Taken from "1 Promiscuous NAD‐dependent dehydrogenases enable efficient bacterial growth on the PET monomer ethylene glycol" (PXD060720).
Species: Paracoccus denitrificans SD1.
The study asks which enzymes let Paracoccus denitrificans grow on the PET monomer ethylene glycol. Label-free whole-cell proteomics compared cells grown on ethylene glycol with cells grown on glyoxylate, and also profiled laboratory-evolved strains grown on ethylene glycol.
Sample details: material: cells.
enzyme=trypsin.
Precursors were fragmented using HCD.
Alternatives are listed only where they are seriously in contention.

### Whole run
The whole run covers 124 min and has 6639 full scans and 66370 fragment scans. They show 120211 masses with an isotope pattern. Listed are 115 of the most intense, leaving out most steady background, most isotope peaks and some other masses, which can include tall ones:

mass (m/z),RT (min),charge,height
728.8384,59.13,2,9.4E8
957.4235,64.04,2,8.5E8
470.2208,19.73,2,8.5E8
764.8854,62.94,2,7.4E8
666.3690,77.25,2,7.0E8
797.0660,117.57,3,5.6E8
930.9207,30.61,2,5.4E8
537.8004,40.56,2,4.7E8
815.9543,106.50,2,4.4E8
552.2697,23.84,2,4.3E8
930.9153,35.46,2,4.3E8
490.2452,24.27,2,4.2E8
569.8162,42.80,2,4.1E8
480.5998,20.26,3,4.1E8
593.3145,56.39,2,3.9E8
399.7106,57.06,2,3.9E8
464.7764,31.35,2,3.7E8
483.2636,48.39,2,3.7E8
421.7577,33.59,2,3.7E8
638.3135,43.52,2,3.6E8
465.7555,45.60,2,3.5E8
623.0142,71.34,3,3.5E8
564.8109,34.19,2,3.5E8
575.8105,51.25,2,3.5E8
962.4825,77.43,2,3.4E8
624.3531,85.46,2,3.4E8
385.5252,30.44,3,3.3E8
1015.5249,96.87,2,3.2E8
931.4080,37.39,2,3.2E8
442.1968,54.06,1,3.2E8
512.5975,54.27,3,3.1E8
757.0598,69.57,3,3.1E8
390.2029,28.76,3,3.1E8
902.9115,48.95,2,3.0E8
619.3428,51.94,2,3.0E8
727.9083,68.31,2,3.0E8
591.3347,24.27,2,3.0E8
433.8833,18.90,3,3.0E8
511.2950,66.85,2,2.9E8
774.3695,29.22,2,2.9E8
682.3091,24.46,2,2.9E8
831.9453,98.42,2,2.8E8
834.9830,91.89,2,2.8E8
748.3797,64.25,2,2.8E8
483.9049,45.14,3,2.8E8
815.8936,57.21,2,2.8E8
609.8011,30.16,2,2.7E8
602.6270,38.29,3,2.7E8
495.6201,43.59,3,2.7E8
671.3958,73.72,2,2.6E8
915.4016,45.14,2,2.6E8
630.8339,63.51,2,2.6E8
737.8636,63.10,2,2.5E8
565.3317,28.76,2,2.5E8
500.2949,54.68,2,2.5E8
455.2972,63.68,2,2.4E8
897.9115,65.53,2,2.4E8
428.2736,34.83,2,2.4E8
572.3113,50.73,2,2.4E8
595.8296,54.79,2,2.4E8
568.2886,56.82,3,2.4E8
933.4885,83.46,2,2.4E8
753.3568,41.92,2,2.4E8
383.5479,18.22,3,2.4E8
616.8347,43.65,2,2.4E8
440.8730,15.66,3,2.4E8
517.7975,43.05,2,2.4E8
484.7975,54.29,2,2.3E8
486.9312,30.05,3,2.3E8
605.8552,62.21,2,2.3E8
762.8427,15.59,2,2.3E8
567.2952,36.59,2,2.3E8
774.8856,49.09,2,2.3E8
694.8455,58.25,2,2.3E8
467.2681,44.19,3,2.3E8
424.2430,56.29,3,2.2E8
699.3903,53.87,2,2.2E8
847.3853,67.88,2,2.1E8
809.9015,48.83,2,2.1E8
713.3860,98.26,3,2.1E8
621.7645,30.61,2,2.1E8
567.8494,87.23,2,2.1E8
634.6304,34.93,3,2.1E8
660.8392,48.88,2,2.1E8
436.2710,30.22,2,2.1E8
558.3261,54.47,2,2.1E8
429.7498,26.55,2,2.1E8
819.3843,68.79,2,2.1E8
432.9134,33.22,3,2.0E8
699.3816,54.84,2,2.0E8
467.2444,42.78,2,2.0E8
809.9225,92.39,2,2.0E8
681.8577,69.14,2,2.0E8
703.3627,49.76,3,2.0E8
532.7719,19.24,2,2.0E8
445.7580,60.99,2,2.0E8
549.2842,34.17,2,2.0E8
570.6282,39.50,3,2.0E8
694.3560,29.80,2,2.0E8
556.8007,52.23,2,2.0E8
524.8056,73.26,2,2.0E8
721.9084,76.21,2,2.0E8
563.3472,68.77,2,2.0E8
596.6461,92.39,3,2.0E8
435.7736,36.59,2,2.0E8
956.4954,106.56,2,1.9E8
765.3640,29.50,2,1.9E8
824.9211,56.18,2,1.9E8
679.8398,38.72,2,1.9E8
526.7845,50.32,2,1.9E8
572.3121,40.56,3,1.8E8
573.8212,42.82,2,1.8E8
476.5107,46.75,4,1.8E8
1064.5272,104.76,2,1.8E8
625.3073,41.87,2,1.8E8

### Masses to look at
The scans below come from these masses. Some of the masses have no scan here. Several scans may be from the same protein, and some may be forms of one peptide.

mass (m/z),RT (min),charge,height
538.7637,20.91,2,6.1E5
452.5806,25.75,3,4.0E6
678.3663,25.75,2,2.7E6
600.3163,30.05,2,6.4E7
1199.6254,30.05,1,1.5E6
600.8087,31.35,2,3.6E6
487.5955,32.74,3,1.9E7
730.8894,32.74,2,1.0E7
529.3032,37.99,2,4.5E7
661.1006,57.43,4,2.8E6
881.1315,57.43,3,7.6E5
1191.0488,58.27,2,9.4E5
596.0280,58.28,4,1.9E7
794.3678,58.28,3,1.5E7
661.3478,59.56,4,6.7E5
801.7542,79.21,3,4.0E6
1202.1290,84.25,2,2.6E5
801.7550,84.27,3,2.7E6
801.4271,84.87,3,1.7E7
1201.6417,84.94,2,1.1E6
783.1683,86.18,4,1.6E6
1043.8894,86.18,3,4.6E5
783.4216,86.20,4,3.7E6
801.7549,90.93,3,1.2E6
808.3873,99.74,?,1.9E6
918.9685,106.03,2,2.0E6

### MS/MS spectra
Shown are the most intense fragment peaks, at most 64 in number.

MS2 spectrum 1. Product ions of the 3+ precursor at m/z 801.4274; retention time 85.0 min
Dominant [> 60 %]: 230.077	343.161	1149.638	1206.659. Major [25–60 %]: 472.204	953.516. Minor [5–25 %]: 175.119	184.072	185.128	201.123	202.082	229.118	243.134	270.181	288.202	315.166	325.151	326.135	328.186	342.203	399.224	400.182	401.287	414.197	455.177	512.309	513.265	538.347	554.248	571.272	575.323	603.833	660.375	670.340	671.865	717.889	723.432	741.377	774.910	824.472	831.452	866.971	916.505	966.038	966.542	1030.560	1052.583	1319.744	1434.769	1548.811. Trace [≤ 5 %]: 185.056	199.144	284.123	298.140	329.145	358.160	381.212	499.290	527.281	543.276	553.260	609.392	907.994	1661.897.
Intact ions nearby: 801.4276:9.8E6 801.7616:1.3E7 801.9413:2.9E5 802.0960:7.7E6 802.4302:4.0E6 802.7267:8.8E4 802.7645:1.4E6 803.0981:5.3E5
Shortlist:
* NDIEVVAINDLGPVETNAHLLR | 0.99
Protein: Glyceraldehyde-3-phosphate dehydrogenase (Pden_4465, A1BAI5)
Interpreted peaks:
175.12	y1
288.20	y2
401.29	y3
538.35	y4
723.43	y6
824.47	y7
953.52	y8
1052.58	y9
1149.64	y10
575.32	y10 2+
1206.66	y11
603.83	y11 2+
1319.74	y12
660.38	y12 2+
1434.77	y13
717.89	y13 2+
1548.81	y14
774.91	y14 2+
1661.90	y15
831.45	y15 2+
866.97	y16 2+
916.51	y17 2+
966.04	y18 2+
1030.56	y19 2+
230.08	b2
343.16	b3
472.20	b4
571.27	b5
670.34	b6
741.38	b7
907.99	y17-NH3 2+
325.15	b3-H2O
326.14	b3-NH3
455.18	b4-NH3
553.26	b5-H2O
554.25	b5-NH3
202.08	a2
315.17	a3
543.28	a5
185.13	internal AI
199.14	internal VV
201.12	internal DI-CO
229.12	internal DI
243.13	internal IE
270.18	internal VVA
328.19	internal EVV
342.20	internal IEV
358.16	internal DIE
399.22	internal EVVA
400.18	internal NDLG
414.20	internal AIND
966.54	y18 2+ iso1

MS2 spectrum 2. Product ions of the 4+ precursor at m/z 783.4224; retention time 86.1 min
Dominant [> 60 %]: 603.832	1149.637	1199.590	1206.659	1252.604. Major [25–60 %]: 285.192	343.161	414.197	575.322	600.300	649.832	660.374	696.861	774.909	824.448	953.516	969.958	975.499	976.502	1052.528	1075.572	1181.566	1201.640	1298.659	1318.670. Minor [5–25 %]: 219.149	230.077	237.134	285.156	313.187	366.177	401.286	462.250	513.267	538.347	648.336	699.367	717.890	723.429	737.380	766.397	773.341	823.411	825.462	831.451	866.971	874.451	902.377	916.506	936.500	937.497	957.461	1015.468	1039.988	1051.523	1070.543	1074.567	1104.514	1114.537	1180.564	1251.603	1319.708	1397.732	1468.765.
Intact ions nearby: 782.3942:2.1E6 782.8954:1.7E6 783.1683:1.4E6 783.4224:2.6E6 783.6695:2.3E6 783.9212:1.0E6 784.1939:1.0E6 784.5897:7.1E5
Shortlist:
* AIIESGRN(+0.98)DIEVVAINDLGPVETNAHLLR picked at isotope +1 | 0.90
Protein: Glyceraldehyde-3-phosphate dehydrogenase (Pden_4465, A1BAI5)
Interpreted peaks:
401.29	y3
538.35	y4
723.43	y6
953.52	y8
1149.64	y10
575.32	y10 2+
1206.66	y11
603.83	y11 2+
660.37	y12 2+
717.89	y13 2+
774.91	y14 2+
831.45	y15 2+
866.97	y16 2+
916.51	y17 2+
957.46	b9
1070.54	b10
1199.59	b11
600.30	b11 2+
1298.66	b12
649.83	b12 2+
1397.73	b13
699.37	b13 2+
1468.77	b14
766.40	y14-NH3 2+
1052.53	b10-H2O
230.08	internal ND
343.16	internal IND
414.20	internal AIND

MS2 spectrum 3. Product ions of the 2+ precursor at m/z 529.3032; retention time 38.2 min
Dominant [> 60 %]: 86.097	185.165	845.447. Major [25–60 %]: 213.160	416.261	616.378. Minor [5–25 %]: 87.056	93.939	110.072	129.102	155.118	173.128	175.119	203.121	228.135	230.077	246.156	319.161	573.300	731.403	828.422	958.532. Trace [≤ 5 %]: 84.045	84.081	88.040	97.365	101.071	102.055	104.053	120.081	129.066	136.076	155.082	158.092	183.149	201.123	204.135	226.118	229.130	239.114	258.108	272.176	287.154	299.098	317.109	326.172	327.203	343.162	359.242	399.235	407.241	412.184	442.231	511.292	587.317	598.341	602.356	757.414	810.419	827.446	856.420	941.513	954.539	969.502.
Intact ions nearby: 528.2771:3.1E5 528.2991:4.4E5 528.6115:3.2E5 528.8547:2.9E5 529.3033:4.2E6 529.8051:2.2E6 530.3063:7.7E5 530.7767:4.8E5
Shortlist:
* VLNDSIGIAR | 0.99
Protein: Glyceraldehyde-3-phosphate dehydrogenase (Pden_4465, A1BAI5)
Interpreted peaks:
175.12	y1
246.16	y2
359.24	y3
416.26	y4
616.38	y6
731.40	y7
845.45	y8
958.53	y9
213.16	b2
327.20	b3
442.23	b4
158.09	y1-NH3
229.13	y2-NH3
399.24	y4-NH3
828.42	y8-NH3
941.51	y9-NH3
185.17	a2
173.13	internal SI-CO
201.12	internal SI
228.14	internal LN
230.08	internal ND
299.10	internal NDS-H2O
317.11	internal NDS
343.16	internal LND
86.10	Imm-L/I
87.06	Imm-N
88.04	Imm-D

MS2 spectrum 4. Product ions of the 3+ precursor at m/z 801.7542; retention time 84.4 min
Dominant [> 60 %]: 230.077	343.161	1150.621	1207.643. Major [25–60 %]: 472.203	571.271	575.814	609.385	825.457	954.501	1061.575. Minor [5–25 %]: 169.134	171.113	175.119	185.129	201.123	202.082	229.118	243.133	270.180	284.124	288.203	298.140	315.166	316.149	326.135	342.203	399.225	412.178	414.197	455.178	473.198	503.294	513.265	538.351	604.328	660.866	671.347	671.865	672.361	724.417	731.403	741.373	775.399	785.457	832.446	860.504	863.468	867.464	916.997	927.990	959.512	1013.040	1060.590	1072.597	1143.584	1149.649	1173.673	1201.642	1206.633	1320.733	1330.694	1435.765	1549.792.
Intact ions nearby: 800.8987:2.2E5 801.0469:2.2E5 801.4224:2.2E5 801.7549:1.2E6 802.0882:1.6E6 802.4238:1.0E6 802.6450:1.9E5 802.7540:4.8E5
Compared with scan 1, the neutral mass is about 0.98 Da heavier. Recurring here: scan 1's b2, b3, b4, b5, b7, y1, y2 and y4. Moved by the same mass, divided by the ion's charge: that scan's y6 to 724.42, y7 to 825.46, y8 to 954.50, y10 to 1150.62, y10 2+ to 575.81.
Shortlist:
* NDIEVVAINDLGPVETN(+0.98)AHLLR | 0.99
Protein: Glyceraldehyde-3-phosphate dehydrogenase (Pden_4465, A1BAI5)
Interpreted peaks:
175.12	y1
288.20	y2
538.35	y4
609.39	y5
724.42	y6
825.46	y7
954.50	y8
1150.62	y10
575.81	y10 2+
1207.64	y11
604.33	y11 2+
1320.73	y12
660.87	y12 2+
1435.77	y13
1549.79	y14
775.40	y14 2+
867.46	y16 2+
917.00	y17 2+
230.08	b2
343.16	b3
472.20	b4
571.27	b5
741.37	b7
326.14	b3-NH3
455.18	b4-NH3
202.08	a2
315.17	a3
171.11	internal VA
185.13	internal AI
201.12	internal DI-CO
229.12	internal DI
243.13	internal IE
270.18	internal VVA
342.20	internal IEV
399.23	internal EVVA
414.20	internal AIND

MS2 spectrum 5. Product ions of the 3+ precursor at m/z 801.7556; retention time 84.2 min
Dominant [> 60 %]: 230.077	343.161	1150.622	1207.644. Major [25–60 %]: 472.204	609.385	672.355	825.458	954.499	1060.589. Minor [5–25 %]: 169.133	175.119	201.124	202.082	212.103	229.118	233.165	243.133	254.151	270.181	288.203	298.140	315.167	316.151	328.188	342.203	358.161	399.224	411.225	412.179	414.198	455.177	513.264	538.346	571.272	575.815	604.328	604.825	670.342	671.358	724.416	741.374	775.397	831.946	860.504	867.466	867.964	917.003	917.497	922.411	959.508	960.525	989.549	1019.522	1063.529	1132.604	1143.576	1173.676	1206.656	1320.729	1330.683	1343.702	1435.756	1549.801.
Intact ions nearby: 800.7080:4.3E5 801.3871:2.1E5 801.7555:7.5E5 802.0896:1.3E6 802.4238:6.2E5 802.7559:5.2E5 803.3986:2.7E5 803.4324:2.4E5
The same precursor as scan 4 and at about the same time. The peaks in common include that scan's y11, y11 2+, y12, y13, y14, y14 2+, y16 2+ and y17 2+.
Shortlist:
* NDIEVVAINDLGPVETN(+0.98)AHLLR | 0.99
Protein: Glyceraldehyde-3-phosphate dehydrogenase (Pden_4465, A1BAI5)
Interpreted peaks:
175.12	y1
288.20	y2
538.35	y4
609.39	y5
724.42	y6
825.46	y7
954.50	y8
1150.62	y10
575.82	y10 2+
1207.64	y11
604.33	y11 2+
1320.73	y12
1435.76	y13
1549.80	y14
775.40	y14 2+
831.95	y15 2+
867.47	y16 2+
917.00	y17 2+
230.08	b2
343.16	b3
472.20	b4
571.27	b5
670.34	b6
741.37	b7
1132.60	y10-H2O
455.18	b4-NH3
202.08	a2
315.17	a3
201.12	internal DI-CO
229.12	internal DI
243.13	internal IE
254.15	internal GPV
270.18	internal VVA
328.19	internal EVV
342.20	internal IEV
358.16	internal DIE
399.22	internal EVVA
414.20	internal AIND
604.83	y11 2+ iso1
867.96	y16 2+ iso1
917.50	y17 2+ iso1

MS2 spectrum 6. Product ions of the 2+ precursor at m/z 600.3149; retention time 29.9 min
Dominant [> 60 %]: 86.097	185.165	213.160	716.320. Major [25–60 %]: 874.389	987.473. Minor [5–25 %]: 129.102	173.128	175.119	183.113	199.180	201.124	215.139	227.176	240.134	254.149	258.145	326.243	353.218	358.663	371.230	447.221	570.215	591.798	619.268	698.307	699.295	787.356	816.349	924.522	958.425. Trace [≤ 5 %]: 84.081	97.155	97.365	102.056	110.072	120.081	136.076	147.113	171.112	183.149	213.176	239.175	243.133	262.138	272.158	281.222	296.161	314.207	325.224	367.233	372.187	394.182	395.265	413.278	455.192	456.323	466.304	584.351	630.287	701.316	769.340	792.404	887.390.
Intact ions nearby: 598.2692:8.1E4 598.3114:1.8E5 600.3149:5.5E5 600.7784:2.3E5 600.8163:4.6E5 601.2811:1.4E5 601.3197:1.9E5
Shortlist:
* VLISAPGDNADK | 0.99
Protein: Glyceraldehyde-3-phosphate dehydrogenase (Pden_4465, A1BAI5)
Interpreted peaks:
147.11	y1
262.14	y2
447.22	y4
619.27	y6
716.32	y7
358.66	y7 2+
787.36	y8
394.18	y8 2+
874.39	y9
987.47	y10
213.16	b2
326.24	b3
413.28	b4
129.10	y1-H2O
698.31	y7-H2O
699.30	y7-NH3
769.34	y8-H2O
395.27	b4-H2O
466.30	b5-H2O
185.17	a2
591.80	precursor-NH3 2+
173.13	internal IS-CO
183.11	internal IS-H2O
199.18	internal LI-CO
201.12	internal IS
227.18	internal LI
254.15	internal ISA-H2O
272.16	internal ISA
314.21	internal LIS
570.22	internal PGDNAD
84.08	Imm-K-NH3
86.10	Imm-L/I

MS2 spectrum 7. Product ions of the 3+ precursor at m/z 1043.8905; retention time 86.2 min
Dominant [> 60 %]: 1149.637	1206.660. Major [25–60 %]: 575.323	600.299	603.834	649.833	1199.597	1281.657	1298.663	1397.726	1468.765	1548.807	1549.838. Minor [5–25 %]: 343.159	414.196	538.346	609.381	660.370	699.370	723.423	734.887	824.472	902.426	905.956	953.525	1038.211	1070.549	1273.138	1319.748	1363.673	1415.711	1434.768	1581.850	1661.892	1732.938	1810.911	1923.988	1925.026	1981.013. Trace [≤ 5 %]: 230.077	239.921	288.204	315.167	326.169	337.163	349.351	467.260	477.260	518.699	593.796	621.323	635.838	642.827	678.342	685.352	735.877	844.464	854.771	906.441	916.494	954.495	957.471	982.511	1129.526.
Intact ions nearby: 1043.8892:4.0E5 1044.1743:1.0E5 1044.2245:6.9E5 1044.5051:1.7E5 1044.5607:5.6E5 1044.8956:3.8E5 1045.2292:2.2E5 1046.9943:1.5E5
Relative to scan 5, the neutral mass is about 726.40 Da heavier. The peaks in common include scan 5's y2, y4 and y5.
Shortlist:
* AIIESGRN(+0.98)DIEVVAINDLGPVETNAHLLR | 0.85
* anything else | 0.15
Protein: Glyceraldehyde-3-phosphate dehydrogenase (Pden_4465, A1BAI5)
Interpreted peaks:
288.20	y2
538.35	y4
609.38	y5
723.42	y6
824.47	y7
953.53	y8
477.26	y8 2+
1149.64	y10
575.32	y10 2+
1206.66	y11
603.83	y11 2+
1319.75	y12
660.37	y12 2+
1434.77	y13
1548.81	y14
1661.89	y15
1732.94	y16
916.49	y17 2+
957.47	b9
1070.55	b10
1199.60	b11
600.30	b11 2+
1298.66	b12
649.83	b12 2+
1397.73	b13
699.37	b13 2+
1468.77	b14
734.89	b14 2+
1581.85	b15
1810.91	b17
905.96	b17 2+
1923.99	b18
1981.01	b19
1281.66	b12-NH3
982.51	b19-NH3 2+
1038.21	precursor-NH3 3+
230.08	internal ND
326.17	internal PVE
343.16	internal IND
414.20	internal AIND

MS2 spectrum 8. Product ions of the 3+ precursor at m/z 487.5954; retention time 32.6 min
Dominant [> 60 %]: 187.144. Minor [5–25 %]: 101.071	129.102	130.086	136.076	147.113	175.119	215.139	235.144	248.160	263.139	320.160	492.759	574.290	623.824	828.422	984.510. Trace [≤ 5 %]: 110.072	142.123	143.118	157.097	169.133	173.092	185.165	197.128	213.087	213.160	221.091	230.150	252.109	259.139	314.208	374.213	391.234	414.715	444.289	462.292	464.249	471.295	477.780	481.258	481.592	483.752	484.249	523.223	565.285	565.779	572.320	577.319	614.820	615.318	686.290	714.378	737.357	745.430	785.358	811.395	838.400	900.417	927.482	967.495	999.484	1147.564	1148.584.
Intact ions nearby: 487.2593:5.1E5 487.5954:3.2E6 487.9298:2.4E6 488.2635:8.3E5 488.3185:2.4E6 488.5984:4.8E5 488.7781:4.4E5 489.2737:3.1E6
Shortlist:
* TIVYGVNHDTLTK | 0.99
Protein: Glyceraldehyde-3-phosphate dehydrogenase (Pden_4465, A1BAI5)
Interpreted peaks:
147.11	y1
248.16	y2
462.29	y4
577.32	y5
714.38	y6
828.42	y7
414.72	y7 2+
927.48	y8
464.25	y8 2+
984.51	y9
492.76	y9 2+
1147.56	y10
574.29	y10 2+
623.82	y11 2+
215.14	b2
314.21	b3
999.48	b9
129.10	y1-H2O
130.09	y1-NH3
230.15	y2-H2O
811.40	y7-NH3
483.75	y9-H2O 2+
484.25	y9-NH3 2+
565.29	y10-H2O 2+
565.78	y10-NH3 2+
614.82	y11-H2O 2+
615.32	y11-NH3 2+
197.13	b2-H2O
187.14	a2
481.59	precursor-H2O 3+
157.10	internal GV
185.17	internal IV-CO
213.16	internal IV
221.09	internal YG
235.14	internal VY-CO
252.11	internal NH
263.14	internal VY
320.16	internal VYG
110.07	Imm-H
136.08	Imm-Y

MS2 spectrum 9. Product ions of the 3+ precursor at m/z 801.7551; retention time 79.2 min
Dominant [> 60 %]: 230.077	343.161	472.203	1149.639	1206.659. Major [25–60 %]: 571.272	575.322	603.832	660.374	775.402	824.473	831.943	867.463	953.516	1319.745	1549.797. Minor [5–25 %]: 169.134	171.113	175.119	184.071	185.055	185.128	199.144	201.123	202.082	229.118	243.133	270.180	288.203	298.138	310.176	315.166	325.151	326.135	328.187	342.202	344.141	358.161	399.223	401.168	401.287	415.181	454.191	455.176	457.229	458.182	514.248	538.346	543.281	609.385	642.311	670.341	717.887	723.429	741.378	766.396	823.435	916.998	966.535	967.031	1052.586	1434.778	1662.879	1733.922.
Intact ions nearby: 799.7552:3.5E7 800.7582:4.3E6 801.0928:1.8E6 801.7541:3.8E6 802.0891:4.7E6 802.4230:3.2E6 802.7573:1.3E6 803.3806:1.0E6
The same precursor as scan 5, but 5 min earlier. A modification may sit on another residue here, which would move the fragments between the two sites. The peaks in common include that scan's y2, y4, y5, y14, y14 2+, y15 2+, y16 2+ and y17 2+.
Shortlist:
* NDIEVVAIN(+0.98)DLGPVETNAHLLR | 0.99
Protein: Glyceraldehyde-3-phosphate dehydrogenase (Pden_4465, A1BAI5)
Interpreted peaks:
175.12	y1
288.20	y2
401.29	y3
538.35	y4
609.39	y5
723.43	y6
824.47	y7
953.52	y8
1052.59	y9
1149.64	y10
575.32	y10 2+
1206.66	y11
603.83	y11 2+
1319.75	y12
660.37	y12 2+
1434.78	y13
717.89	y13 2+
1549.80	y14
775.40	y14 2+
1662.88	y15
831.94	y15 2+
1733.92	y16
867.46	y16 2+
917.00	y17 2+
966.54	y18 2+
230.08	b2
343.16	b3
472.20	b4
571.27	b5
670.34	b6
741.38	b7
766.40	y14-H2O 2+
823.44	y15-NH3 2+
325.15	b3-H2O
326.14	b3-NH3
454.19	b4-H2O
455.18	b4-NH3
202.08	a2
315.17	a3
543.28	a5
171.11	internal VA
185.13	internal AI
199.14	internal VV
201.12	internal DI-CO
229.12	internal DI
243.13	internal IE
270.18	internal VVA
310.18	internal EVV-H2O
328.19	internal EVV
342.20	internal IEV
358.16	internal DIE
399.22	internal EVVA
401.17	internal N(+0.98)DLG
415.18	internal AIN(+0.98)D
457.23	internal DIEV
967.03	y18 2+ iso1

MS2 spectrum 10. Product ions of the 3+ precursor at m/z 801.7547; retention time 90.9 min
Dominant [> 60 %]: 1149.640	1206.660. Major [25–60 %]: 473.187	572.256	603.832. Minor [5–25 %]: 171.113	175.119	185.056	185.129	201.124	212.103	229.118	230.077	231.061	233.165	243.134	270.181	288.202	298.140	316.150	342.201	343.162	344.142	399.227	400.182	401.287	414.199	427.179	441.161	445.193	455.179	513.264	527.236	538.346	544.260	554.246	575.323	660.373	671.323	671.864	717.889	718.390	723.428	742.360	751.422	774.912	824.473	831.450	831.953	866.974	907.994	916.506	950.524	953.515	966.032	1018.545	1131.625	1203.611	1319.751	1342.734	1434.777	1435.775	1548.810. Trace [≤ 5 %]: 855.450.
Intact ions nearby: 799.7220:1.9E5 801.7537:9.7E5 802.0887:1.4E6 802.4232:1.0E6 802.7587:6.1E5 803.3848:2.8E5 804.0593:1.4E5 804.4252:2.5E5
The same precursor as scan 9, but 12 min later. A modification may sit on another residue here, which would move the fragments between the two sites. Recurring here: that scan's y10, y10 2+, y11, y11 2+, y12, y12 2+, y13 and y13 2+.
Shortlist:
* N(+0.98)DIEVVAINDLGPVETNAHLLR | 0.95
Protein: Glyceraldehyde-3-phosphate dehydrogenase (Pden_4465, A1BAI5)
Interpreted peaks:
175.12	y1
288.20	y2
401.29	y3
538.35	y4
723.43	y6
824.47	y7
953.52	y8
1149.64	y10
575.32	y10 2+
1206.66	y11
603.83	y11 2+
1319.75	y12
660.37	y12 2+
1434.78	y13
717.89	y13 2+
1548.81	y14
774.91	y14 2+
831.45	y15 2+
866.97	y16 2+
916.51	y17 2+
966.03	y18 2+
231.06	b2
344.14	b3
473.19	b4
572.26	b5
671.32	b6
742.36	b7
855.45	b8
1131.63	y10-H2O
907.99	y17-NH3 2+
455.18	b4-H2O
554.25	b5-H2O
316.15	a3
445.19	a4
544.26	a5
171.11	internal VA
185.13	internal AI
201.12	internal DI-CO
229.12	internal DI
230.08	internal ND
243.13	internal IE
270.18	internal VVA
342.20	internal IEV
343.16	internal IND
399.23	internal EVVA
400.18	internal NDLG
414.20	internal AIND
718.39	y13 2+ iso1
831.95	y15 2+ iso1
1435.78	y13 iso1

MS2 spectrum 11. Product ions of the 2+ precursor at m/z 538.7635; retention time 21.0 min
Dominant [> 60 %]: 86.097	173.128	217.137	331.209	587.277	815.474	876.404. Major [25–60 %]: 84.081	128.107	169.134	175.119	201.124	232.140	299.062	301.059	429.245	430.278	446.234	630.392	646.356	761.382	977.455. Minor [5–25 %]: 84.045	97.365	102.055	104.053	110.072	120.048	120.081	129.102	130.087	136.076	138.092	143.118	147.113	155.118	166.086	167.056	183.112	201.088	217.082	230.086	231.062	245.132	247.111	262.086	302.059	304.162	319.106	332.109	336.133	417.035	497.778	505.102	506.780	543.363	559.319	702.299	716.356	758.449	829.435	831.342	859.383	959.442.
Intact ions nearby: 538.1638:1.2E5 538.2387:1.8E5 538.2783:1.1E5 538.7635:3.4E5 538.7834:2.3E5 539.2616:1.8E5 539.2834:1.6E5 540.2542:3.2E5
Shortlist:
* VTDDSIDVGR | 0.99
Protein: Glyceraldehyde-3-phosphate dehydrogenase (Pden_4465, A1BAI5)
Interpreted peaks:
175.12	y1
232.14	y2
331.21	y3
446.23	y4
559.32	y5
646.36	y6
761.38	y7
876.40	y8
977.46	y9
201.12	b2
859.38	y8-NH3
959.44	y9-H2O
183.11	b2-H2O
173.13	a2
332.11	internal TDD
86.10	Imm-L/I
Likely interfering peptide: GGM(+15.99)GQSIVVGR, 2+, precursor 538.78. Ions: b3 262.09, b4 319.11, y4 430.28, y5 543.36, y6 630.39, y7 758.45, y8 815.47

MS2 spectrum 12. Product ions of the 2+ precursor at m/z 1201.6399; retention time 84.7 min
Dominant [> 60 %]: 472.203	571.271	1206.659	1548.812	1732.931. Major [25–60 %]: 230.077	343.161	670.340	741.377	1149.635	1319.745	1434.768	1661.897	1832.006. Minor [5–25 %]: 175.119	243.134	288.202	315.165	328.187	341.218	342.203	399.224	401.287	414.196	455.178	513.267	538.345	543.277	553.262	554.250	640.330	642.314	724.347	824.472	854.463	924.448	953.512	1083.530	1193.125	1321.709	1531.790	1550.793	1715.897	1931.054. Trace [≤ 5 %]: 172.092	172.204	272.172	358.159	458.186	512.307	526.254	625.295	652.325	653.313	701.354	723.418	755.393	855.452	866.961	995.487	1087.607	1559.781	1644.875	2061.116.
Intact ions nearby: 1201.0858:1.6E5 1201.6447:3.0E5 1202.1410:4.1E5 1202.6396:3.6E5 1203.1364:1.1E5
Same neutral mass as scan 1, in a different charge state and at about the same time. Recurring here: scan 1's y7, y8, y10, y11, y12, y13, y14 and y15.
Shortlist:
* NDIEVVAINDLGPVETNAHLLR | 0.99
Protein: Glyceraldehyde-3-phosphate dehydrogenase (Pden_4465, A1BAI5)
Interpreted peaks:
175.12	y1
288.20	y2
401.29	y3
538.35	y4
824.47	y7
953.51	y8
1149.64	y10
1206.66	y11
1319.75	y12
1434.77	y13
1548.81	y14
1661.90	y15
1732.93	y16
1832.01	y17
1931.05	y18
230.08	b2
343.16	b3
472.20	b4
571.27	b5
670.34	b6
741.38	b7
854.46	b8
1083.53	b10
1531.79	y14-NH3
1644.88	y15-NH3
1715.90	y16-NH3
455.18	b4-NH3
553.26	b5-H2O
554.25	b5-NH3
652.33	b6-H2O
653.31	b6-NH3
724.35	b7-NH3
315.17	a3
543.28	a5
1193.13	precursor-NH3 2+
243.13	internal IE
328.19	internal EVV
342.20	internal IEV
358.16	internal DIE
399.22	internal EVVA
414.20	internal AIND

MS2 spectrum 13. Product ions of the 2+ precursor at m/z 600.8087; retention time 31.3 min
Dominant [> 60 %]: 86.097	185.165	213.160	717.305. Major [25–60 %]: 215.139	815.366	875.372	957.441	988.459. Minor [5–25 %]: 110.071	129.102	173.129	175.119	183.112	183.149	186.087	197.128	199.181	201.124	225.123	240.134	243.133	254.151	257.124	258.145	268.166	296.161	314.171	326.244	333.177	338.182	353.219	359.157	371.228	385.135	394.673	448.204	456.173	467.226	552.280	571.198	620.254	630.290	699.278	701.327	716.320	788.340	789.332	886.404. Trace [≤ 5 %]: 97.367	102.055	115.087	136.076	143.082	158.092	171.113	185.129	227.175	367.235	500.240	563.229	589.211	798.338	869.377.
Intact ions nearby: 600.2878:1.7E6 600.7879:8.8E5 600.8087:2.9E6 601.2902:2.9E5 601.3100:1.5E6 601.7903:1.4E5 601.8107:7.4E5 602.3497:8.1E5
Compared with scan 6, the neutral mass is about 0.99 Da heavier. The peaks in common include scan 6's b2 and b3. Shifted by that mass, divided by the ion's charge: scan 6's y4 to 448.20, y6 to 620.25, y7 to 717.31, y7 2+ to 359.16, y8 to 788.34.
Shortlist:
* VLISAPGDN(+0.98)ADK | 0.99
Protein: Glyceraldehyde-3-phosphate dehydrogenase (Pden_4465, A1BAI5)
Interpreted peaks:
333.18	y3
448.20	y4
563.23	y5
620.25	y6
717.31	y7
359.16	y7 2+
788.34	y8
394.67	y8 2+
875.37	y9
988.46	y10
213.16	b2
326.24	b3
129.10	y1-H2O
185.17	a2
173.13	internal IS-CO
183.11	internal IS-H2O
199.18	internal LI-CO
201.12	internal IS
227.18	internal LI
385.14	internal PGDN(+0.98)
456.17	internal PGDN(+0.98)A
571.20	internal PGDN(+0.98)AD
86.10	Imm-L/I

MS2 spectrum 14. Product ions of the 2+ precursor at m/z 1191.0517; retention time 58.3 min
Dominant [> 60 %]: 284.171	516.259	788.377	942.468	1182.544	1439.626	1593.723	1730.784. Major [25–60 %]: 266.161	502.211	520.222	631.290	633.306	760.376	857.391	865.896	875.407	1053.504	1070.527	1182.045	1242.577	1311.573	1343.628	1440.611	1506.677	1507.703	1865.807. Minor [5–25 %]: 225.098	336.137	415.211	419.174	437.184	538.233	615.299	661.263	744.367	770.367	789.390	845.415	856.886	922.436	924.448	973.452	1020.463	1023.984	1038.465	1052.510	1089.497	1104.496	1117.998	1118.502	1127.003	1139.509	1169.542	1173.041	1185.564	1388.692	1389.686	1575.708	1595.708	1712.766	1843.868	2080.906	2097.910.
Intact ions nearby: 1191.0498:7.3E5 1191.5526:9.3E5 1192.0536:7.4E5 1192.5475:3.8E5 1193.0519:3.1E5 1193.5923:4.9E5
Shortlist:
* GFMTTIHSYTGDQPTLDTMHK | 0.99
Protein: Glyceraldehyde-3-phosphate dehydrogenase (Pden_4465, A1BAI5)
Interpreted peaks:
284.17	y2
415.21	y3
516.26	y4
631.29	y5
744.37	y6
845.42	y7
942.47	y8
1070.53	y9
1185.56	y10
1242.58	y11
1343.63	y12
1506.68	y13
1593.72	y14
1730.78	y15
865.90	y15 2+
1843.87	y16
922.44	y16 2+
336.14	b3
437.18	b4
538.23	b5
788.38	b7
875.41	b8
1038.47	b9
1139.51	b10
1311.57	b12
1439.63	b13
1865.81	b17
2097.91	b19
1118.00	b20 2+
266.16	y2-H2O
924.45	y8-H2O
1052.51	y9-H2O
1053.50	y9-NH3
1575.71	y14-H2O
1712.77	y15-H2O
856.89	y15-H2O 2+
419.17	b4-H2O
520.22	b5-H2O
633.31	b6-H2O
770.37	b7-H2O
857.39	b8-H2O
1020.46	b9-H2O
2080.91	b19-NH3
760.38	a7
1182.05	precursor-H2O 2+
1182.54	precursor-NH3 2+
225.10	internal HS
1118.50	b20 2+ iso1

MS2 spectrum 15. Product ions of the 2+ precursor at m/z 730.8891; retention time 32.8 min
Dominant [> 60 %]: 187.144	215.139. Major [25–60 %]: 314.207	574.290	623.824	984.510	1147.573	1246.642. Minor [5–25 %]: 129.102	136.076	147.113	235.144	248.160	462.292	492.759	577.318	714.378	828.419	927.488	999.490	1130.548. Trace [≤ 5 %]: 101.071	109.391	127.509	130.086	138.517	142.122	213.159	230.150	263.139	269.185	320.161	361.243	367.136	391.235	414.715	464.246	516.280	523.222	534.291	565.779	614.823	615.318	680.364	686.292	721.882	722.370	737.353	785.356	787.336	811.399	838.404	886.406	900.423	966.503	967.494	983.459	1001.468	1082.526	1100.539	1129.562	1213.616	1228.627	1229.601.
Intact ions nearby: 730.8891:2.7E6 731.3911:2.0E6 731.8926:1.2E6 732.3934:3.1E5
Same neutral mass as scan 8, at another charge and at about the same time. Recurring here: scan 8's y7 2+, y8, y8 2+, y9, y9 2+, y10, y10 2+ and y11 2+.
Shortlist:
* TIVYGVNHDTLTK | 0.99
Protein: Glyceraldehyde-3-phosphate dehydrogenase (Pden_4465, A1BAI5)
Interpreted peaks:
147.11	y1
248.16	y2
361.24	y3
462.29	y4
577.32	y5
714.38	y6
828.42	y7
414.72	y7 2+
927.49	y8
464.25	y8 2+
984.51	y9
492.76	y9 2+
1147.57	y10
574.29	y10 2+
1246.64	y11
623.82	y11 2+
680.36	y12 2+
215.14	b2
314.21	b3
534.29	b5
999.49	b9
1100.54	b10
1213.62	b11
129.10	y1-H2O
130.09	y1-NH3
230.15	y2-H2O
811.40	y7-NH3
966.50	y9-H2O
1129.56	y10-H2O
1130.55	y10-NH3
565.78	y10-NH3 2+
1228.63	y11-H2O
614.82	y11-H2O 2+
516.28	b5-H2O
1082.53	b10-H2O
187.14	a2
721.88	precursor-H2O 2+
722.37	precursor-NH3 2+
213.16	internal IV
235.14	internal VY-CO
263.14	internal VY
320.16	internal VYG
367.14	internal NHD
136.08	Imm-Y

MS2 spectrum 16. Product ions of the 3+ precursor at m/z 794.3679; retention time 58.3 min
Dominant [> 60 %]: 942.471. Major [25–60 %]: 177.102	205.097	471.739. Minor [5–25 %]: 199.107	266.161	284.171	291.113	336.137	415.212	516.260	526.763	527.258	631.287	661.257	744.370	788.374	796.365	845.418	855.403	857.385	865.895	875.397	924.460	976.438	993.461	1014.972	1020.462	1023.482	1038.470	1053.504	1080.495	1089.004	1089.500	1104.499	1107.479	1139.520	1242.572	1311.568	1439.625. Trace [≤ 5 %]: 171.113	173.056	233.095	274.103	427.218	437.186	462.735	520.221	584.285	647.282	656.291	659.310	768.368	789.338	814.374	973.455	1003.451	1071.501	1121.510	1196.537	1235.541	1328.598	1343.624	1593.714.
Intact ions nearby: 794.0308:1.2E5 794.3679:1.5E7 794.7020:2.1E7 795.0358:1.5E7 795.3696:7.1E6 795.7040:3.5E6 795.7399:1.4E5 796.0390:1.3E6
The same neutral mass as scan 14, at another charge and at about the same time. The peaks in common include that scan's y5, y6, y7, y8, y11, y12, y14 and y15 2+.
Shortlist:
* GFMTTIHSYTGDQPTLDTMHK | 0.99
Protein: Glyceraldehyde-3-phosphate dehydrogenase (Pden_4465, A1BAI5)
Interpreted peaks:
284.17	y2
415.21	y3
516.26	y4
631.29	y5
744.37	y6
845.42	y7
942.47	y8
471.74	y8 2+
1242.57	y11
1343.62	y12
1593.71	y14
865.90	y15 2+
1023.48	y18 2+
1089.00	y19 2+
205.10	b2
336.14	b3
437.19	b4
788.37	b7
1038.47	b9
1139.52	b10
1196.54	b11
1311.57	b12
656.29	b12 2+
1439.63	b13
266.16	y2-H2O
924.46	y8-H2O
462.74	y8-H2O 2+
1053.50	y9-NH3
526.76	y9-H2O 2+
527.26	y9-NH3 2+
1014.97	y18-NH3 2+
1080.50	y19-NH3 2+
520.22	b5-H2O
1020.46	b9-H2O
1121.51	b10-H2O
647.28	b12-H2O 2+
177.10	a2
171.11	internal PT-CO
173.06	internal GD
199.11	internal PT
233.10	internal MT
274.10	internal TGD
427.22	internal PTLD
659.31	internal PTLDTM
1089.50	y19 2+ iso1

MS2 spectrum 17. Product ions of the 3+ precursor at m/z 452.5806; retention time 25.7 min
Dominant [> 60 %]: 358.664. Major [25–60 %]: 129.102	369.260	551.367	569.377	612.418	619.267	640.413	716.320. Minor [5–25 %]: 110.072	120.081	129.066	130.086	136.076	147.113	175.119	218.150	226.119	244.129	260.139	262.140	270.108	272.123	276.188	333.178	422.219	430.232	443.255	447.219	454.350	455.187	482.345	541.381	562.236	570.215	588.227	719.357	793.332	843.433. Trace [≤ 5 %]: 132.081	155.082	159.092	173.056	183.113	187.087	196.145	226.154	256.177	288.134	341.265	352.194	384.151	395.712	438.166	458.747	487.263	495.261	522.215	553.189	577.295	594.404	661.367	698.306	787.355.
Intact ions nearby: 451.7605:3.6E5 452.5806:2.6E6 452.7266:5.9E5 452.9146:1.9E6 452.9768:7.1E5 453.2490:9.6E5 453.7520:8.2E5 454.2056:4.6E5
Against scan 6, this peptide measures about 156.10 Da heavier. Recurring here: scan 6's y1, y2, y4, y6, y7, y7 2+ and y8. Shifted by that mass: that scan's b2 to 369.26 (b3 here), b3 to 482.35 (b4 here), b4 to 569.38 (b5 here).
Shortlist:
* RVLISAPGDNADK | 0.99
Protein: Glyceraldehyde-3-phosphate dehydrogenase (Pden_4465, A1BAI5)
Interpreted peaks:
147.11	y1
262.14	y2
333.18	y3
447.22	y4
619.27	y6
716.32	y7
358.66	y7 2+
787.36	y8
256.18	b2
369.26	b3
482.35	b4
569.38	b5
640.41	b6
129.10	y1-H2O
130.09	y1-NH3
244.13	y2-H2O
698.31	y7-H2O
551.37	b5-H2O
276.19	b5-H2O 2+
341.27	a3
454.35	a4
541.38	a5
612.42	a6
155.08	internal PG
173.06	internal GD
226.12	internal APG
270.11	internal PGD
384.15	internal PGDN
455.19	internal PGDNA
570.22	internal PGDNAD

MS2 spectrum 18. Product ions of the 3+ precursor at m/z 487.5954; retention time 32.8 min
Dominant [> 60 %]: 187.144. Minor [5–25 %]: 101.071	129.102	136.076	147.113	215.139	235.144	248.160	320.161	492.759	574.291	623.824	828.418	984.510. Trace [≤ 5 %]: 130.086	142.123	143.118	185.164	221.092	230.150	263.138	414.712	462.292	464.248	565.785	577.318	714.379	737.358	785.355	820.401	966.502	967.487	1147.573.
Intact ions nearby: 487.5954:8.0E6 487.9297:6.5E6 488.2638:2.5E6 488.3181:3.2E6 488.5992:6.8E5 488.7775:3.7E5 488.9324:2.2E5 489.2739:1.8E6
The same precursor as scan 8 and at about the same time. Shared peaks include that scan's y7, y7 2+, y8 2+, y9, y9 2+, y10, y10 2+ and y11 2+.
Shortlist:
* TIVYGVNHDTLTK | 0.99
Protein: Glyceraldehyde-3-phosphate dehydrogenase (Pden_4465, A1BAI5)
Interpreted peaks:
147.11	y1
248.16	y2
462.29	y4
577.32	y5
714.38	y6
828.42	y7
414.71	y7 2+
464.25	y8 2+
984.51	y9
492.76	y9 2+
1147.57	y10
574.29	y10 2+
623.82	y11 2+
215.14	b2
129.10	y1-H2O
130.09	y1-NH3
230.15	y2-H2O
966.50	y9-H2O
967.49	y9-NH3
187.14	a2
221.09	internal YG
235.14	internal VY-CO
263.14	internal VY
320.16	internal VYG
136.08	Imm-Y

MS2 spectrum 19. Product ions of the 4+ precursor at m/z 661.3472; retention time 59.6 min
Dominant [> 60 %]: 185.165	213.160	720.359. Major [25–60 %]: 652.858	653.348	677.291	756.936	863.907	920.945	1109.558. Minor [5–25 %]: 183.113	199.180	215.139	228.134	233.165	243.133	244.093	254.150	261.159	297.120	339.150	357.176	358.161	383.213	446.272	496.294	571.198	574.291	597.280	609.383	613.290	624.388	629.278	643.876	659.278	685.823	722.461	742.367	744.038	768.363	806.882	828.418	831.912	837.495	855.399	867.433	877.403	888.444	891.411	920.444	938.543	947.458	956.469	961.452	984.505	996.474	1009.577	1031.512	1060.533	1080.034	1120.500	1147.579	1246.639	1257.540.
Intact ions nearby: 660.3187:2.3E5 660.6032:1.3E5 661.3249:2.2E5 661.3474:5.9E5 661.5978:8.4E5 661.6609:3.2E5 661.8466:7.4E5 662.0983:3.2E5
Against scan 8, the neutral mass is about 1181.60 Da heavier. Recurring here: scan 8's y7, y9, y10 and y10 2+.
Shortlist:
* VLISAPGDN(+0.98)ADKTIVYGVNHDTLTK | 0.80
* anything else | 0.20
Protein: Glyceraldehyde-3-phosphate dehydrogenase (Pden_4465, A1BAI5), if the peptide is right
Interpreted peaks:
828.42	y7
984.51	y9
1147.58	y10
574.29	y10 2+
1246.64	y11
1031.51	y19 2+
1080.03	y20 2+
720.36	y20 3+
744.04	y21 3+
213.16	b2
185.17	a2
571.20	internal PGDN(+0.98)AD

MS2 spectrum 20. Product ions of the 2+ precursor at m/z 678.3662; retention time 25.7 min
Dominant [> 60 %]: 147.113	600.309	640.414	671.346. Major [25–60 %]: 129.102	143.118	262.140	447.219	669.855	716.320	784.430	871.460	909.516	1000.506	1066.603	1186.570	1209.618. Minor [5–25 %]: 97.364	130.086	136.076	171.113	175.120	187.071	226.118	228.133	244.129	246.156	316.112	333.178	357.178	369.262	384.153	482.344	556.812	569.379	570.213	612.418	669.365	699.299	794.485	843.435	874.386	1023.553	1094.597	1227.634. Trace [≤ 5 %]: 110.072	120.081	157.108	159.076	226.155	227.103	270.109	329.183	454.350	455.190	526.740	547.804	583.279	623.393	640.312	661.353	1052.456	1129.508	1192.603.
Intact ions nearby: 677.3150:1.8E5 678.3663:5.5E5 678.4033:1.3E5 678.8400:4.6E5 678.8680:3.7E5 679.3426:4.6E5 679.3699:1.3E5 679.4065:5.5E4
Same neutral mass as scan 17, in a different charge state and at about the same time. The peaks in common include that scan's b4, b5, b6, y1, y2, y3, y4 and y7.
Shortlist:
* RVLISAPGDNADK | 0.99
Protein: Glyceraldehyde-3-phosphate dehydrogenase (Pden_4465, A1BAI5)
Interpreted peaks:
147.11	y1
262.14	y2
333.18	y3
447.22	y4
716.32	y7
874.39	y9
600.31	y12 2+
369.26	b3
482.34	b4
569.38	b5
640.41	b6
794.49	b8
909.52	b9
1023.55	b10
1094.60	b11
547.80	b11 2+
1209.62	b12
129.10	y1-H2O
130.09	y1-NH3
244.13	y2-H2O
699.30	y7-NH3
623.39	b6-NH3
1192.60	b12-NH3
454.35	a4
612.42	a6
1066.60	a11
669.37	precursor-H2O 2+
669.86	precursor-NH3 2+
159.08	internal SA
187.07	internal AD
226.12	internal APG
270.11	internal PGD
384.15	internal PGDN
455.19	internal PGDNA
570.21	internal PGDNAD

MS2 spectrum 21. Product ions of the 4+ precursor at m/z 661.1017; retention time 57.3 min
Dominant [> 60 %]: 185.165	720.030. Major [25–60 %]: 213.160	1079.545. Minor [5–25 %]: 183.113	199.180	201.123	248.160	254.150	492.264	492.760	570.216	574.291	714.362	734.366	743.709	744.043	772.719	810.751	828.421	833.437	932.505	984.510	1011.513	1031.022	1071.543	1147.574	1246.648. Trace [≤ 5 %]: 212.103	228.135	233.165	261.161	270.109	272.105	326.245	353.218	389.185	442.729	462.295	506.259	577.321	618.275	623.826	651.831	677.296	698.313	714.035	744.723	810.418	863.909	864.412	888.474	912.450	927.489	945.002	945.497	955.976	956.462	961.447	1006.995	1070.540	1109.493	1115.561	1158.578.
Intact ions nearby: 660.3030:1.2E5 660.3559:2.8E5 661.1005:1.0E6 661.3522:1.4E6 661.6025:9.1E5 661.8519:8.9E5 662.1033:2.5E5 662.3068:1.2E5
Compared with scan 8, the neutral mass is about 1180.61 Da heavier. The peaks in common include scan 8's y5, y7, y8, y9, y9 2+, y10, y10 2+ and y11 2+.
Shortlist:
* VLISAPGDNADKTIVYGVNHDTLTK | 0.99
Protein: Glyceraldehyde-3-phosphate dehydrogenase (Pden_4465, A1BAI5)
Interpreted peaks:
248.16	y2
462.30	y4
577.32	y5
828.42	y7
927.49	y8
984.51	y9
492.76	y9 2+
1147.57	y10
574.29	y10 2+
1246.65	y11
623.83	y11 2+
945.00	y17 2+
1031.02	y19 2+
1079.55	y20 2+
720.03	y20 3+
743.71	y21 3+
1158.58	y22 2+
772.72	y22 3+
810.42	y23 3+
213.16	b2
326.25	b3
1070.54	y20-H2O 2+
185.17	a2
183.11	internal IS-H2O
201.12	internal IS
270.11	internal PGD
570.22	internal PGDNAD
744.04	y21 3+ iso1
810.75	y23 3+ iso1
945.50	y17 2+ iso1
Likely interfering peptide: ASMVVVTEELSR, 2+, precursor 660.84. Ions: b4 389.19, y6 734.37, y7 833.44, y8 932.51

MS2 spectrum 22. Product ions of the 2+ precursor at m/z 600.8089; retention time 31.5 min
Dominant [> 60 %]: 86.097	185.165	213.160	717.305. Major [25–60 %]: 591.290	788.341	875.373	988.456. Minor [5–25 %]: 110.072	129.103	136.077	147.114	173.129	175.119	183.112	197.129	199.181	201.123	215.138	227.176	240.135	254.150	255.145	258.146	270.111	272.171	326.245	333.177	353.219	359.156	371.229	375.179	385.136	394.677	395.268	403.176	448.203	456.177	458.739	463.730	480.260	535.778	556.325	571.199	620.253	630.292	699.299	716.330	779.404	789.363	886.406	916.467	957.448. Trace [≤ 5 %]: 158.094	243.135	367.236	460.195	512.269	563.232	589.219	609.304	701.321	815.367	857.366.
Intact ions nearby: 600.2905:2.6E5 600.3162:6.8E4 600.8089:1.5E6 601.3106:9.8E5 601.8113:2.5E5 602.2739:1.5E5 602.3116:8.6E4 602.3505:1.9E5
The same precursor as scan 13 and at about the same time. Shared peaks include scan 13's y5, y6, y7, y7 2+, y8, y8 2+, y9 and y10.
Shortlist:
* VLISAPGDN(+0.98)ADK | 0.99
Protein: Glyceraldehyde-3-phosphate dehydrogenase (Pden_4465, A1BAI5)
Interpreted peaks:
147.11	y1
333.18	y3
448.20	y4
563.23	y5
620.25	y6
717.31	y7
359.16	y7 2+
788.34	y8
394.68	y8 2+
875.37	y9
988.46	y10
213.16	b2
326.25	b3
129.10	y1-H2O
699.30	y7-H2O
857.37	y9-H2O
395.27	b4-H2O
185.17	a2
173.13	internal IS-CO
183.11	internal IS-H2O
199.18	internal LI-CO
201.12	internal IS
227.18	internal LI
270.11	internal PGD
385.14	internal PGDN(+0.98)
571.20	internal PGDN(+0.98)AD
86.10	Imm-L/I

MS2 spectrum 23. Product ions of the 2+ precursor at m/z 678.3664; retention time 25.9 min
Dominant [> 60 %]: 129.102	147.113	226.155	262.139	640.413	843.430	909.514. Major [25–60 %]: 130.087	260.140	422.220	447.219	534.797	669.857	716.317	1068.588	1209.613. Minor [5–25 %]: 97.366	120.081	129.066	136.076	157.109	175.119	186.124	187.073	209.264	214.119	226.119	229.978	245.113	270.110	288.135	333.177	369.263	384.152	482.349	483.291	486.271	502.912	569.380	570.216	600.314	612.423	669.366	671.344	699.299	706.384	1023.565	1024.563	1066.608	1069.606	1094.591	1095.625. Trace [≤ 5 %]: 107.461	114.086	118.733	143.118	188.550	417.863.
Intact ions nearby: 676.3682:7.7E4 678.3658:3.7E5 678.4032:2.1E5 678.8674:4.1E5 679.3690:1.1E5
The same precursor as scan 20 and at about the same time. Recurring here: that scan's b11, b12, y1, y2, y3, y4, y7 and y12 2+.
Shortlist:
* RVLISAPGDNADK | 0.99
Protein: Glyceraldehyde-3-phosphate dehydrogenase (Pden_4465, A1BAI5)
Interpreted peaks:
147.11	y1
262.14	y2
333.18	y3
447.22	y4
716.32	y7
600.31	y12 2+
369.26	b3
482.35	b4
569.38	b5
640.41	b6
909.51	b9
1023.57	b10
1094.59	b11
1209.61	b12
129.10	y1-H2O
130.09	y1-NH3
245.11	y2-NH3
699.30	y7-NH3
669.37	precursor-H2O 2+
669.86	precursor-NH3 2+
187.07	internal AD
226.12	internal APG
270.11	internal PGD
384.15	internal PGDN
570.22	internal PGDNAD

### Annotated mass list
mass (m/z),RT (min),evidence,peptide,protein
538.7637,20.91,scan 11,VTDDSIDVGR,Glyceraldehyde-3-phosphate dehydrogenase (A1BAI5)
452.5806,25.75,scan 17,RVLISAPGDNADK,Glyceraldehyde-3-phosphate dehydrogenase (A1BAI5)
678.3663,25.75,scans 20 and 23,RVLISAPGDNADK,Glyceraldehyde-3-phosphate dehydrogenase (A1BAI5)
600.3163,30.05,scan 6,VLISAPGDNADK,Glyceraldehyde-3-phosphate dehydrogenase (A1BAI5)
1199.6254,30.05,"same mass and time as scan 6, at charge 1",VLISAPGDNADK,Glyceraldehyde-3-phosphate dehydrogenase (A1BAI5)
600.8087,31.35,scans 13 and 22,VLISAPGDN(+0.98)ADK,Glyceraldehyde-3-phosphate dehydrogenase (A1BAI5)
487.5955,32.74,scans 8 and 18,TIVYGVNHDTLTK,Glyceraldehyde-3-phosphate dehydrogenase (A1BAI5)
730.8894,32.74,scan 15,TIVYGVNHDTLTK,Glyceraldehyde-3-phosphate dehydrogenase (A1BAI5)
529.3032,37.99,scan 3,VLNDSIGIAR,Glyceraldehyde-3-phosphate dehydrogenase (A1BAI5)
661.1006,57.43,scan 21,VLISAPGDNADKTIVYGVNHDTLTK,Glyceraldehyde-3-phosphate dehydrogenase (A1BAI5)
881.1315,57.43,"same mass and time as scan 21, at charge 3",VLISAPGDNADKTIVYGVNHDTLTK,Glyceraldehyde-3-phosphate dehydrogenase (A1BAI5)
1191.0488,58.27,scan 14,GFMTTIHSYTGDQPTLDTMHK,Glyceraldehyde-3-phosphate dehydrogenase (A1BAI5)
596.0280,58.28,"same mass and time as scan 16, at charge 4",GFMTTIHSYTGDQPTLDTMHK,Glyceraldehyde-3-phosphate dehydrogenase (A1BAI5)
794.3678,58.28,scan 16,GFMTTIHSYTGDQPTLDTMHK,Glyceraldehyde-3-phosphate dehydrogenase (A1BAI5)
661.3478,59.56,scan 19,VLISAPGDN(+0.98)ADKTIVYGVNHDTLTK (uncertain),"Glyceraldehyde-3-phosphate dehydrogenase (A1BAI5), if the peptide is right"
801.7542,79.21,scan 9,NDIEVVAIN(+0.98)DLGPVETNAHLLR,Glyceraldehyde-3-phosphate dehydrogenase (A1BAI5)
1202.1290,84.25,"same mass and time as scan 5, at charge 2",NDIEVVAINDLGPVETN(+0.98)AHLLR,Glyceraldehyde-3-phosphate dehydrogenase (A1BAI5)
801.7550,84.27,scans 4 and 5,NDIEVVAINDLGPVETN(+0.98)AHLLR,Glyceraldehyde-3-phosphate dehydrogenase (A1BAI5)
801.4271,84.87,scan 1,NDIEVVAINDLGPVETNAHLLR,Glyceraldehyde-3-phosphate dehydrogenase (A1BAI5)
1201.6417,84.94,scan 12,NDIEVVAINDLGPVETNAHLLR,Glyceraldehyde-3-phosphate dehydrogenase (A1BAI5)
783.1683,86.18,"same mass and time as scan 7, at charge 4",AIIESGRN(+0.98)DIEVVAINDLGPVETNAHLLR,Glyceraldehyde-3-phosphate dehydrogenase (A1BAI5)
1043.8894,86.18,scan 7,AIIESGRN(+0.98)DIEVVAINDLGPVETNAHLLR,Glyceraldehyde-3-phosphate dehydrogenase (A1BAI5)
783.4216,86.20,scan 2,AIIESGRN(+0.98)DIEVVAINDLGPVETNAHLLR picked at isotope +1,Glyceraldehyde-3-phosphate dehydrogenase (A1BAI5)
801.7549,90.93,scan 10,N(+0.98)DIEVVAINDLGPVETNAHLLR,Glyceraldehyde-3-phosphate dehydrogenase (A1BAI5)
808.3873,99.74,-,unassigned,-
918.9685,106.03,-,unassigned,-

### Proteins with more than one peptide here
- Scans 1, 2, 3, 4, 5, 6, 7, 8, 9, 10, 11, 12, 13, 14, 15, 16, 17, 18, 20, 21, 22 and 23: 9 peptides of Glyceraldehyde-3-phosphate dehydrogenase (Pden_4465, A1BAI5). These scans cover residues 20-48, 62-71, 116-141 and 162-192 of its 333 residues. Scan 19 may belong here too.